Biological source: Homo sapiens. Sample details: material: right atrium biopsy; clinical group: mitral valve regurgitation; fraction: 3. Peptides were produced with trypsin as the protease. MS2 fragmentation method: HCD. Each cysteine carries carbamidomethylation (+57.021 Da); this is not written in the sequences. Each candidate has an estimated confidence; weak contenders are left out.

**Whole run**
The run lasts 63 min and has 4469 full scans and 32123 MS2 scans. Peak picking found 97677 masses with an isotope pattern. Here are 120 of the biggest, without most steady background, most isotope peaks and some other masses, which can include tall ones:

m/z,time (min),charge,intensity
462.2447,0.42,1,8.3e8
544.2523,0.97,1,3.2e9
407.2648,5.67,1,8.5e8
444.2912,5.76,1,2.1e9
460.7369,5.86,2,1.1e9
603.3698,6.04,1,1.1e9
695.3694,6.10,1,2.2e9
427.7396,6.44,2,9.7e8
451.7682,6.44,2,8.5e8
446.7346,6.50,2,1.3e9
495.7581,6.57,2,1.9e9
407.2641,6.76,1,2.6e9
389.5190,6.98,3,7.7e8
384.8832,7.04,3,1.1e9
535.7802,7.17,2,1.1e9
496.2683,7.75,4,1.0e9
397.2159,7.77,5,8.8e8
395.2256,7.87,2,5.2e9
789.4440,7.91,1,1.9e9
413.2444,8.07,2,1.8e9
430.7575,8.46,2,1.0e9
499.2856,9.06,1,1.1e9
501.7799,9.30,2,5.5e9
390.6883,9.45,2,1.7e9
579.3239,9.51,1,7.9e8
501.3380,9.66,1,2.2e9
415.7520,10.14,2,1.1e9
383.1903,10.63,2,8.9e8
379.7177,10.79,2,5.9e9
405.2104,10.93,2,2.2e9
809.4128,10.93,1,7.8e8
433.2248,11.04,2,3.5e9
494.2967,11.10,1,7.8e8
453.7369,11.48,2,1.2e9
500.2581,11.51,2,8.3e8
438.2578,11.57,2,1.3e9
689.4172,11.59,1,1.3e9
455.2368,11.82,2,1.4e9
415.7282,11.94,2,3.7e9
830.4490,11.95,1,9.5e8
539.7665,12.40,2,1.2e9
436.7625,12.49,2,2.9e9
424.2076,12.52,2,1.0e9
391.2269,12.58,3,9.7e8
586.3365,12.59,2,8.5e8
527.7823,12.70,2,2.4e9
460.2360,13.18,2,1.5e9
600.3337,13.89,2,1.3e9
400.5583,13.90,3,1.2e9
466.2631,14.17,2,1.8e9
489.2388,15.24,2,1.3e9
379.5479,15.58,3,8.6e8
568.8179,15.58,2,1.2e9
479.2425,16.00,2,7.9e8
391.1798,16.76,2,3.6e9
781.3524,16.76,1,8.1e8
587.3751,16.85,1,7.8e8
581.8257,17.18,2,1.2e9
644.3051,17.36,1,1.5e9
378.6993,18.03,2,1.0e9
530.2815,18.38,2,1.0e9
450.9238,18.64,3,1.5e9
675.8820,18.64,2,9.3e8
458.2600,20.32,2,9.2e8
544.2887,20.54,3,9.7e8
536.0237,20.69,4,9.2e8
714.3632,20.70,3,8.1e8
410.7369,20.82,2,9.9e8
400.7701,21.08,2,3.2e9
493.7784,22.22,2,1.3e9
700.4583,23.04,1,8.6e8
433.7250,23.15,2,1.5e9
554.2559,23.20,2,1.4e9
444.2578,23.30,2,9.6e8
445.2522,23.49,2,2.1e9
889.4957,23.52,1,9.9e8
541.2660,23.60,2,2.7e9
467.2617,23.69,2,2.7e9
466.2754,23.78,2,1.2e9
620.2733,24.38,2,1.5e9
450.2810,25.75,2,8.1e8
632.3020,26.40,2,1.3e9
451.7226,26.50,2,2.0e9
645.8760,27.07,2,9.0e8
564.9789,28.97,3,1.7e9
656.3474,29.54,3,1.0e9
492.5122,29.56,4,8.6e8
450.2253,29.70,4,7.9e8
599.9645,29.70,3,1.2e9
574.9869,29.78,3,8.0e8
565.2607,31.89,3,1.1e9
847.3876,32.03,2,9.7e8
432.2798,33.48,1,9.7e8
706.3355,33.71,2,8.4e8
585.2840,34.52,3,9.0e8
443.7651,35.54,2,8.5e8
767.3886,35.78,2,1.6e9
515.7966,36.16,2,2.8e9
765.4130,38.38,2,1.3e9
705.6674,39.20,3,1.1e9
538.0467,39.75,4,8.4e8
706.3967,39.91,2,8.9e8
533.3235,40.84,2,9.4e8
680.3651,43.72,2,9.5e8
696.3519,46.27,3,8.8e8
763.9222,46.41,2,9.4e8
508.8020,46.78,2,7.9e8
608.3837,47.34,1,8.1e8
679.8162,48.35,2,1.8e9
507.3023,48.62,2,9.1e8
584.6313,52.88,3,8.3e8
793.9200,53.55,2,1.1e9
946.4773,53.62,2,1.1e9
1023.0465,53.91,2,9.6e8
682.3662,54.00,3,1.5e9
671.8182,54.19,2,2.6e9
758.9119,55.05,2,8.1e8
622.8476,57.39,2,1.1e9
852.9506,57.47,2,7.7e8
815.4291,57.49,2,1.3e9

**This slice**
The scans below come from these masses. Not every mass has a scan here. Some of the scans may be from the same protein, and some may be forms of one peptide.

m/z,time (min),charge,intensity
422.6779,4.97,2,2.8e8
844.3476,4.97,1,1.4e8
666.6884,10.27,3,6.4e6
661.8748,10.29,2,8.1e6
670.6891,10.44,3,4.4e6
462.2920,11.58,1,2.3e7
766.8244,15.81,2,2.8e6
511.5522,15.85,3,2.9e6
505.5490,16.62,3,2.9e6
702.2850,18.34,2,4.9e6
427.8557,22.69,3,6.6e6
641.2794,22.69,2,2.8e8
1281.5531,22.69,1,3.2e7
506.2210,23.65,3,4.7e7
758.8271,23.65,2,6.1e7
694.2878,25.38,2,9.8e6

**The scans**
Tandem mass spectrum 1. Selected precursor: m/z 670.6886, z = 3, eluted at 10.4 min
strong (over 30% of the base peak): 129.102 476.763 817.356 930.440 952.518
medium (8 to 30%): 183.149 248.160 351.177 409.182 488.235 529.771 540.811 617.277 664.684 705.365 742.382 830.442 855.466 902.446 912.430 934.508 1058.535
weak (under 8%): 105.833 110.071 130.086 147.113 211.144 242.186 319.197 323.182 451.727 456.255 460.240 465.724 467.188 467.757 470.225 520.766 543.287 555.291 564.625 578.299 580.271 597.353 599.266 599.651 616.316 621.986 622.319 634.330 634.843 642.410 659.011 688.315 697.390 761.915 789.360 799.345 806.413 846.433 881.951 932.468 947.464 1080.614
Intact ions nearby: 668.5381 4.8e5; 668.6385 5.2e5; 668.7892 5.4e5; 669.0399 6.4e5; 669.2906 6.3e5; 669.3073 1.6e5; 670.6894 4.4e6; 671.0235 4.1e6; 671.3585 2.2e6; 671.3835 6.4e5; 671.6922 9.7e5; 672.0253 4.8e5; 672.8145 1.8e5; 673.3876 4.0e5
Peptide matches:
* [Formyl]-KGHHEAEIKPLAQSHATK: about even, 45%
* [Formyl]-KGHHEAELKPLAQSHATK: less likely, 35%
Leucine and isoleucine cannot be told apart here.
Source protein: Myoglobin (MB, P02144), if the peptide is right
Assigned peaks (best match): 110.07 is imm H, 129.10 is a1, 130.09 is y1-NH3, 147.11 is y1, 183.15 is internal-PL-CO, 211.14 is internal-PL, 242.19 is internal-IK, 248.16 is y2, 319.20 is y3, 323.18 is a3, 351.18 is b3, 409.18 is b7++, 456.26 is y4, 460.24 is a4, 465.72 is b8++, 467.19 is internal-HEAE, 467.76 is y9-H2O++, 470.23 is b4-H2O, 476.76 is y9++, 488.24 is b4, 520.77 is b9-H2O++, 529.77 is b9++, 540.81 is y10++, 543.29 is y5, 578.30 is b10++, 597.35 is y11++, 599.27 is b5-H2O, 599.65 is y16+++, 617.28 is b5, 634.33 is internal-PLAQSH, 634.84 is b11++, 664.68 is prec-H2O+++, 688.32 is b6, 697.39 is y13++, 742.38 is y7, 761.92 is y14++, 789.36 is a7, 799.35 is b7-H2O, 817.36 is b7, 830.44 is y15++, 846.43 is b15++, 855.47 is y8, 881.95 is b16++, 902.45 is a8, 912.43 is b8-H2O, 930.44 is b8, 932.47 is b17++, 934.51 is y9-H2O, 952.52 is y9, 1058.54 is b9, 1080.61 is y10

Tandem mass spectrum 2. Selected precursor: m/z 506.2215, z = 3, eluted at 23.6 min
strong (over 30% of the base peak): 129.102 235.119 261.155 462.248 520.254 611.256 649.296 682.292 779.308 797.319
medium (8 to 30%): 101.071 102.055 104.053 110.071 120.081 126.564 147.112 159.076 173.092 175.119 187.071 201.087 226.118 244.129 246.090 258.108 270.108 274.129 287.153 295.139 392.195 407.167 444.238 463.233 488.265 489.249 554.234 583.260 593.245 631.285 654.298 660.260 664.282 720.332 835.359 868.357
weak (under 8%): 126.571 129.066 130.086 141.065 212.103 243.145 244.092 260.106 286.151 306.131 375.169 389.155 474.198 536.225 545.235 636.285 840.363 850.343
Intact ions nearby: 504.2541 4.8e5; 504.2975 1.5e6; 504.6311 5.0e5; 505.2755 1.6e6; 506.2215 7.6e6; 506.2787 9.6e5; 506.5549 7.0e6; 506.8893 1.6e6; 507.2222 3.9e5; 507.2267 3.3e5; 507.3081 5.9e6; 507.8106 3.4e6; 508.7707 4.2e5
Peptide matches:
* HPGDFGADAQ[Deamidated]GAMNK: almost certain, 99%
Source protein: Myoglobin (MB, P02144)
Assigned peaks: 101.07 is internal-GA-CO, 104.05 is imm M, 110.07 is imm H, 120.08 is imm F, 129.07 is internal-GA, 129.10 is y1-H2O, 130.09 is y1-NH3, 147.11 is y1, 159.08 is internal-AD-CO, 173.09 is internal-AQ[Deamidated]-CO, 187.07 is internal-AD, 201.09 is internal-AQ[Deamidated], 235.12 is b2, 243.15 is y2-H2O, 244.09 is internal-GAD, 244.13 is y2-NH3, 246.09 is internal-MN, 258.11 is internal-ADA, 260.11 is internal-GAM, 261.16 is y2, 270.11 is internal-PGD, 274.13 is b3-H2O, 306.13 is b6++, 375.17 is y3-NH3, 389.16 is b4-H2O, 392.20 is y3, 407.17 is b4, 463.23 is y4, 474.20 is internal-PGDFG, 520.25 is y5, 536.23 is b5-H2O, 545.24 is internal-PGDFGA, 554.23 is b5, 583.26 is a6, 593.25 is b6-H2O, 611.26 is b6, 649.30 is y6, 654.30 is a7, 664.28 is b7-H2O, 682.29 is b7, 720.33 is y7, 779.31 is b8-H2O, 797.32 is b8, 835.36 is y8, 840.36 is a9, 850.34 is b9-H2O, 868.36 is b9

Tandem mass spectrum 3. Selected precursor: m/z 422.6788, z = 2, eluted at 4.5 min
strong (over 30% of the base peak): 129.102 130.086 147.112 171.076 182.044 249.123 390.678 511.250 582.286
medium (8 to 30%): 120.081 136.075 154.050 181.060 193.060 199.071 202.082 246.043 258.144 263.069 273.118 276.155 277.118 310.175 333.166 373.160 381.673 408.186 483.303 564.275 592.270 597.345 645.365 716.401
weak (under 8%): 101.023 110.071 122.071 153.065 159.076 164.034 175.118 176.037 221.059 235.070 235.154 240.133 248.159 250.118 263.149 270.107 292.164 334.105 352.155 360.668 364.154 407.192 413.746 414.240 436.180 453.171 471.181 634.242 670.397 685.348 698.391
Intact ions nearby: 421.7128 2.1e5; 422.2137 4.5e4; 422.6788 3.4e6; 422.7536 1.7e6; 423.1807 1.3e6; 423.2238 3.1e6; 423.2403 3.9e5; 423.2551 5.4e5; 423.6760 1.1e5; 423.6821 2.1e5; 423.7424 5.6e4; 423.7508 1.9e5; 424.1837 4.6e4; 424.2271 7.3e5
Peptide matches:
* DM[Oxidation]ASNYK: highly likely, 95%
Source protein: Myoglobin (MB, P02144)
Assigned peaks: 129.10 is y1-H2O, 130.09 is y1-NH3, 136.08 is imm Y, 147.11 is y1, 199.07 is b2-CH4SO, 263.07 is b2, 270.11 is b3-CH4SO, 273.12 is internal-ASN, 292.16 is y2-H2O, 310.18 is y2, 334.11 is b3, 390.68 is prec-CH4SO++, 407.19 is y3-NH3, 436.18 is internal-ASNY, 471.18 is b5-CH4SO, 511.25 is y4, 564.28 is y5-H2O, 582.29 is y5, 634.24 is b6-CH4SO

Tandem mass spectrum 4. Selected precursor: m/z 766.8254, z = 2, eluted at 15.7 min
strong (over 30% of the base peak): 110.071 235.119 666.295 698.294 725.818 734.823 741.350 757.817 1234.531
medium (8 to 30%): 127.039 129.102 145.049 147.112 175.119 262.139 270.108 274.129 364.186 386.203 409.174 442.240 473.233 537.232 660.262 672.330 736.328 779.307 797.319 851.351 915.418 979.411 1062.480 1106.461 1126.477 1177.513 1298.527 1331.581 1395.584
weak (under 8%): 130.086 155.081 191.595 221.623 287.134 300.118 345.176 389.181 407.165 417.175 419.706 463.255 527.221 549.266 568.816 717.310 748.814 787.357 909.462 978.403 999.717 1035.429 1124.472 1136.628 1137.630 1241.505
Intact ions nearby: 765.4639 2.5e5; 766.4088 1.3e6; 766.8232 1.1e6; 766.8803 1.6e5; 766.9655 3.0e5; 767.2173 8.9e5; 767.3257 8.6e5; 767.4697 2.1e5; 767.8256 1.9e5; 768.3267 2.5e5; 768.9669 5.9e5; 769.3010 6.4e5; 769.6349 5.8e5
Relative to scan 2, the neutral mass is about 15.99 Da heavier. The peaks in common include that scan's b2, b4, b8 and y1. Shifted by that mass: scan 2's y7 to 736.33, y8 to 851.35.
Peptide matches:
* HPGDFGADAQGAM[Oxidation]N[Deamidated]K: almost certain, 99%
Source protein: Myoglobin (MB, P02144)
Assigned peaks: 110.07 is imm H, 129.10 is y1-H2O, 130.09 is y1-NH3, 147.11 is y1, 155.08 is internal-PG, 235.12 is b2, 262.14 is y2, 270.11 is internal-PGD, 274.13 is b3-H2O, 345.18 is y3-CH4SO, 407.17 is b4, 409.17 is y3, 417.18 is y8-H2O++, 473.23 is y5-CH4SO, 527.22 is b11++, 537.23 is y5, 666.30 is y14-CH4SO++, 672.33 is y7-CH4SO, 698.29 is y14++, 734.82 is prec-CH4SO++, 736.33 is y7, 757.82 is prec-H2O++, 779.31 is b8-H2O, 787.36 is y8-CH4SO, 797.32 is b8, 851.35 is y8, 915.42 is y10-CH4SO, 978.40 is b10-H2O, 979.41 is y10, 1035.43 is b11-H2O, 1062.48 is y11-CH4SO, 1106.46 is b12-H2O, 1124.47 is b12, 1126.48 is y11, 1177.51 is y12-CH4SO, 1234.53 is y13-CH4SO, 1241.51 is y12, 1298.53 is y13, 1331.58 is y14-CH4SO, 1395.58 is y14

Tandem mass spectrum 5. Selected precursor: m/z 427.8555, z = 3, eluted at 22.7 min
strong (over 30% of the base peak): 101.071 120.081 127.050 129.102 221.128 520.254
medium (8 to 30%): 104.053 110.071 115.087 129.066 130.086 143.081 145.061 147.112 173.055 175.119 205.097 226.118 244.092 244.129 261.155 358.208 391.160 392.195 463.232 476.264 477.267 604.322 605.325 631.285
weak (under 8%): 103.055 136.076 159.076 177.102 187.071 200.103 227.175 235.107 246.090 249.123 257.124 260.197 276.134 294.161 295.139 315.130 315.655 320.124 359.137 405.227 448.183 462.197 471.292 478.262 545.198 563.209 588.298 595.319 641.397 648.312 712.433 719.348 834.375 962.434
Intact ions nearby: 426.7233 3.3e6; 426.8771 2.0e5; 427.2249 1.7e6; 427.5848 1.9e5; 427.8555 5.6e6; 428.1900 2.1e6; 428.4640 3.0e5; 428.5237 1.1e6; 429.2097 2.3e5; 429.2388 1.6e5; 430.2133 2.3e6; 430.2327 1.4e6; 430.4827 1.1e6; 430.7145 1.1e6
Relative to scan 2, the neutral mass is about 235.10 Da lighter. The peaks in common include that scan's y1, y2, y3, y4 and y5.
Peptide matches:
* GDFGADAQGAMNK: almost certain, 99%
Source protein: Myoglobin (MB, P02144)
Assigned peaks: 101.07 is imm Q, 104.05 is imm M, 120.08 is imm F, 129.07 is internal-GA, 129.10 is y1-H2O, 130.09 is y1-NH3, 145.06 is a2, 147.11 is y1, 159.08 is internal-AD-CO, 173.06 is b2, 177.10 is internal-FG-CO, 187.07 is internal-AD, 200.10 is internal-AQ, 205.10 is internal-FG, 244.09 is internal-GAD, 244.13 is y2-NH3, 246.09 is internal-MN, 257.12 is internal-AQG, 261.16 is y2, 276.13 is internal-FGA, 315.13 is internal-DAQ, 320.12 is b3, 359.14 is b4-H2O, 391.16 is internal-DFGA, 392.20 is y3, 448.18 is b5, 463.23 is y4, 520.25 is y5, 545.20 is b6-H2O, 563.21 is b6, 631.29 is y6-NH3, 648.31 is y6, 719.35 is y7, 834.38 is y8, 962.43 is y10

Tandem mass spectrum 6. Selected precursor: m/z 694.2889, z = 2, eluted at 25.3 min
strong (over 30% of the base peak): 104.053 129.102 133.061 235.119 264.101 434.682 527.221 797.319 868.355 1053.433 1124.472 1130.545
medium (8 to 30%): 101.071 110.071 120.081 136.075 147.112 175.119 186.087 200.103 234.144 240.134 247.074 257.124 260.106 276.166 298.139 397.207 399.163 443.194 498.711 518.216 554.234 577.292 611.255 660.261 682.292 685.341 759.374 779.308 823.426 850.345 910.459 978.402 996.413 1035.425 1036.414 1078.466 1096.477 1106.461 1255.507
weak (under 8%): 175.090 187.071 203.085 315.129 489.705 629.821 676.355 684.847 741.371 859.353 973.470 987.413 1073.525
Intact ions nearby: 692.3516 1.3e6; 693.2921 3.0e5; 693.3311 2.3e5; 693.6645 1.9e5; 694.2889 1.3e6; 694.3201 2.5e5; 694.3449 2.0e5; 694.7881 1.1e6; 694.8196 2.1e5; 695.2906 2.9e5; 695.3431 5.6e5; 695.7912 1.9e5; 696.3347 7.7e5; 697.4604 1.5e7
Against scan 2, this peptide measures about 129.08 Da lighter. Recurring here: scan 2's b2, b5, b6, b7, b8 and b9.
Peptide matches:
* HPGDFGADAQGAMN: almost certain, 99%
Source protein: Myoglobin (MB, P02144)
Assigned peaks: 101.07 is imm Q, 104.05 is imm M, 110.07 is imm H, 120.08 is imm F, 133.06 is y1, 175.09 is internal-AM-CO, 186.09 is internal-QG, 187.07 is internal-AD, 200.10 is internal-AQ, 203.09 is internal-AM, 235.12 is b2, 247.07 is y2-NH3, 257.12 is internal-AQG, 260.11 is internal-GAM, 264.10 is y2, 315.13 is internal-DAQ, 399.16 is b8++, 434.68 is b9++, 489.71 is b10-H2O++, 498.71 is b10++, 518.22 is b11-H2O++, 527.22 is b11++, 554.23 is b5, 611.26 is b6, 682.29 is b7, 779.31 is b8-H2O, 797.32 is b8, 850.35 is b9-H2O, 868.36 is b9, 978.40 is b10-H2O, 996.41 is b10, 1035.43 is b11-H2O, 1036.41 is b11-NH3, 1053.43 is b11, 1096.48 is a12, 1106.46 is b12-H2O, 1124.47 is b12, 1255.51 is b13

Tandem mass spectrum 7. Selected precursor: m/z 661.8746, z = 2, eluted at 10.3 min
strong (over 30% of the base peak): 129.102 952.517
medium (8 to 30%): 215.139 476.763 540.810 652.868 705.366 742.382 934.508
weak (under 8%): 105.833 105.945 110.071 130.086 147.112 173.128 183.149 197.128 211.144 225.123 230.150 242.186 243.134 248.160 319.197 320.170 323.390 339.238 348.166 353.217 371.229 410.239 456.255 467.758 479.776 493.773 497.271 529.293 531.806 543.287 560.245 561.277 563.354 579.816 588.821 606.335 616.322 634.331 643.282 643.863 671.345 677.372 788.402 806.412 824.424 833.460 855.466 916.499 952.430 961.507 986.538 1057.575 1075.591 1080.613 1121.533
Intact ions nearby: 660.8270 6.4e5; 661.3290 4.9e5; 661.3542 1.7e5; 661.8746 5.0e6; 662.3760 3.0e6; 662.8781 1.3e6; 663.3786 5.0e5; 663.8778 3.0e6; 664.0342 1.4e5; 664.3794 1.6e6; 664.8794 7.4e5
Peptide matches:
* EIKPLAQSHATK: about even, 55%
* ELKPLAQSHATK: about even, 40%
Leucine and isoleucine cannot be told apart here.
Source protein: Myoglobin (MB, P02144)
Assigned peaks (best match): 110.07 is imm H, 129.10 is y1-H2O, 130.09 is y1-NH3, 147.11 is y1, 183.15 is internal-PL-CO, 211.14 is internal-PL, 215.14 is a2, 225.12 is b2-H2O, 230.15 is y2-H2O, 242.19 is internal-IK, 243.13 is b2, 248.16 is y2, 319.20 is y3, 339.24 is internal-IKP, 353.22 is b3-H2O, 371.23 is b3, 410.24 is internal-PLAQ, 456.26 is y4, 467.76 is y9-H2O++, 476.76 is y9++, 493.77 is b9-H2O++, 497.27 is internal-PLAQS, 529.29 is b10-H2O++, 531.81 is y10-H2O++, 540.81 is y10++, 543.29 is y5, 563.35 is b5-H2O, 579.82 is b11-H2O++, 588.82 is b11++, 634.33 is internal-PLAQSH, 652.87 is prec-H2O++, 671.35 is y6, 742.38 is y7, 855.47 is y8, 934.51 is y9-H2O, 952.52 is y9, 986.54 is b9-H2O, 1057.58 is b10-H2O, 1075.59 is b10, 1080.61 is y10

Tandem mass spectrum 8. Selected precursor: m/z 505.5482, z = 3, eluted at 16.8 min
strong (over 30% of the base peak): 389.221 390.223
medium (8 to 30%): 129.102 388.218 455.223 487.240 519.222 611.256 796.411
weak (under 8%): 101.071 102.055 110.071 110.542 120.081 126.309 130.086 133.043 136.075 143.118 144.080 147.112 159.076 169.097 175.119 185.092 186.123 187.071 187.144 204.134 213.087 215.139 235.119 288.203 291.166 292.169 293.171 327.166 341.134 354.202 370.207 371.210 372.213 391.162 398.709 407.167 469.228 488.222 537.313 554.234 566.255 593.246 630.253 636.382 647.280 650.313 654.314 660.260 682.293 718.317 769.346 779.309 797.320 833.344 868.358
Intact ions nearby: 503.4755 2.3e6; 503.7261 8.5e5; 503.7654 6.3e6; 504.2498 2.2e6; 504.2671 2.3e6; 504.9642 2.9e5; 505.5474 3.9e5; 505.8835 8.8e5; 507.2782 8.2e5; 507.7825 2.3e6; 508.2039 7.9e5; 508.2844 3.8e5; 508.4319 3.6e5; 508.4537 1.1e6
Compared with scan 4, this peptide measures about 18.01 Da lighter. Shared peaks include scan 4's b2, b4, b8 and y1. Shifted by that mass: that scan's y3 to 391.16, y5 to 519.22, y7 to 718.32, y8 to 833.34.
Peptide matches:
* HPGDFGADAQGAM[Oxidation]N[Ammonia-loss]K: more likely than not, 75%
Source protein: Myoglobin (MB, P02144), if the peptide is right
Assigned peaks: 101.07 is imm Q, 110.07 is imm H, 120.08 is imm F, 129.10 is y1-H2O, 130.09 is y1-NH3, 147.11 is y1, 235.12 is b2, 327.17 is y3-CH4SO, 391.16 is y3, 407.17 is b4, 455.22 is y5-CH4SO, 519.22 is y5, 554.23 is b5, 593.25 is b6-H2O, 611.26 is b6, 630.25 is y6-NH3, 647.28 is y6, 682.29 is b7, 718.32 is y7, 769.35 is y8-CH4SO, 779.31 is b8-H2O, 797.32 is b8, 833.34 is y8, 868.36 is b9

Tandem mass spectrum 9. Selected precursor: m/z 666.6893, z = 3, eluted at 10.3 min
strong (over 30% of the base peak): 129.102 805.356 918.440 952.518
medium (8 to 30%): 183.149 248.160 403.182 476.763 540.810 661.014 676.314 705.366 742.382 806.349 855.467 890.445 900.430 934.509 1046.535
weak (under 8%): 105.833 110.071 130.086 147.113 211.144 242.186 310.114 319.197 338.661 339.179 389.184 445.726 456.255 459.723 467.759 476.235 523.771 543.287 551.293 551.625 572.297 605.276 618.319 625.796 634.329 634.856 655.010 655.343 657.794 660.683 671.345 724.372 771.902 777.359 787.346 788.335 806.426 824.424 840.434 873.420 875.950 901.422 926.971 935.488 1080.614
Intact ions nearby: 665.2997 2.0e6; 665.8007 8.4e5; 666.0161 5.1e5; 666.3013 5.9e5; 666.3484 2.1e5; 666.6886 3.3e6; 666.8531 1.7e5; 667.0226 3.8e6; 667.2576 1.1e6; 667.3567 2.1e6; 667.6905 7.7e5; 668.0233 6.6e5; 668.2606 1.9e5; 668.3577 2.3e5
Peptide matches:
* KGH[Oxidation]HEAEIKPLAQSHATK: about even, 40%
* KGH[Oxidation]HEAELKPLAQSHATK: less likely, 30%
* KGHH[Oxidation]EAEIKPLAQSHATK: less likely, 5%
Source protein: Myoglobin (MB, P02144), if the peptide is right
Assigned peaks (best match): 110.07 is imm H, 129.10 is y1-H2O, 130.09 is y1-NH3, 147.11 is y1, 183.15 is internal-PL-CO, 211.14 is internal-PL, 242.19 is internal-IK, 248.16 is y2, 319.20 is y3, 338.66 is b6++, 339.18 is b3, 403.18 is b7++, 456.26 is y4, 459.72 is b8++, 467.76 is y9-H2O++, 476.24 is b4, 476.76 is y9++, 523.77 is b9++, 540.81 is y10++, 543.29 is y5, 572.30 is b10++, 605.28 is b5, 634.33 is internal-PLAQSH, 660.68 is prec-H2O+++, 661.01 is prec-NH3+++, 671.35 is y6, 676.31 is b6, 724.37 is y7-H2O, 742.38 is y7, 771.90 is b14++, 777.36 is a7, 787.35 is b7-H2O, 788.34 is b7-NH3, 805.36 is b7, 840.43 is b15++, 855.47 is y8, 875.95 is b16++, 890.45 is a8, 900.43 is b8-H2O, 901.42 is b8-NH3, 918.44 is b8, 926.97 is y17-NH3++, 934.51 is y9-H2O, 935.49 is y17++, 952.52 is y9, 1046.54 is b9, 1080.61 is y10

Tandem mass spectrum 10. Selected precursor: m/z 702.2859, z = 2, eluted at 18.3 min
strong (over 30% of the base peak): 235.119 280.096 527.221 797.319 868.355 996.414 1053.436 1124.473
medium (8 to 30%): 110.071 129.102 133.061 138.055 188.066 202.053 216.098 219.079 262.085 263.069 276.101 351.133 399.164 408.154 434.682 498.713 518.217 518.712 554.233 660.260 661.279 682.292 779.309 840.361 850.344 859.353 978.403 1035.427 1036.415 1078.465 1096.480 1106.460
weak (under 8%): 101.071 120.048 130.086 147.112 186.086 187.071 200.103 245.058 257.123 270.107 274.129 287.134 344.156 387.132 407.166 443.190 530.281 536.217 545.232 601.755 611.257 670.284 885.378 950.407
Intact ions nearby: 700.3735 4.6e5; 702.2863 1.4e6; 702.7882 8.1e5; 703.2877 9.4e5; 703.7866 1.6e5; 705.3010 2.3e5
Relative to scan 6, this peptide measures about 15.99 Da heavier. Recurring here: scan 6's b9, b9++, b10, b10++, b11, b11++, b12 and y1. Shifted by that mass: scan 6's y2 to 280.10.
Peptide matches:
* HPGDFGADAQGAM[Oxidation]N: almost certain, 99%
Source protein: Myoglobin (MB, P02144)
Assigned peaks: 101.07 is imm Q, 110.07 is imm H, 133.06 is y1, 186.09 is internal-QG, 187.07 is internal-AD, 200.10 is internal-AQ, 216.10 is y2-CH4SO, 219.08 is internal-AM[Oxidation], 235.12 is b2, 257.12 is internal-AQG, 262.09 is y2-H2O, 263.07 is y2-NH3, 270.11 is internal-PGD, 274.13 is b3-H2O, 276.10 is internal-GAM[Oxidation], 280.10 is y2, 287.13 is y3-CH4SO, 344.16 is y4-CH4SO, 351.13 is y3, 399.16 is b8++, 407.17 is b4, 408.15 is y4, 434.68 is b9++, 498.71 is b10++, 518.22 is b11-H2O++, 518.71 is b11-NH3++, 527.22 is b11++, 536.22 is y5, 545.23 is internal-PGDFGA, 554.23 is b5, 611.26 is b6, 670.28 is prec-CH4SO++, 682.29 is b7, 779.31 is b8-H2O, 797.32 is b8, 840.36 is a9, 868.36 is b9, 978.40 is b10-H2O, 996.41 is b10, 1035.43 is b11-H2O, 1036.42 is b11-NH3, 1053.44 is b11, 1096.48 is a12, 1106.46 is b12-H2O, 1124.47 is b12

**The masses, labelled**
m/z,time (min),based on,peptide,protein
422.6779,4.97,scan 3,DM[Oxidation]ASNYK,MB
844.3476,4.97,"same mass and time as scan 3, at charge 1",DM[Oxidation]ASNYK,MB
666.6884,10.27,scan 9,KGH[Oxidation]HEAEIKPLAQSHATK (only a guess),"MB, if the peptide is right"
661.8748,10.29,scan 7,EIKPLAQSHATK (I or L uncertain),MB
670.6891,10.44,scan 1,[Formyl]-KGHHEAEIKPLAQSHATK (only a guess),"MB, if the peptide is right"
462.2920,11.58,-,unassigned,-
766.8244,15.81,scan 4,HPGDFGADAQGAM[Oxidation]N[Deamidated]K,MB
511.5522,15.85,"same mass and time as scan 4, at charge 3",HPGDFGADAQGAM[Oxidation]N[Deamidated]K,MB
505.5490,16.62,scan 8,HPGDFGADAQGAM[Oxidation]N[Ammonia-loss]K (uncertain),"MB, if the peptide is right"
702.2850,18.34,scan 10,HPGDFGADAQGAM[Oxidation]N,MB
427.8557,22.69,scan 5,GDFGADAQGAMNK,MB
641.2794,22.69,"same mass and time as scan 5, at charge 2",GDFGADAQGAMNK,MB
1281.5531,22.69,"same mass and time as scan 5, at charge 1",GDFGADAQGAMNK,MB
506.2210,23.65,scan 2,HPGDFGADAQ[Deamidated]GAMNK,MB
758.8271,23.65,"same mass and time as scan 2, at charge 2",HPGDFGADAQ[Deamidated]GAMNK,MB
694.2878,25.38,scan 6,HPGDFGADAQGAMN,MB

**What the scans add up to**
- Scans 2, 3, 4, 5, 6, 7 and 10: 5 peptides of Myoglobin (MB, P02144). These scans cover residues 86-97, 120-134 and 142-148 of its 154 residues. Scans 1, 8 and 9 may belong here too.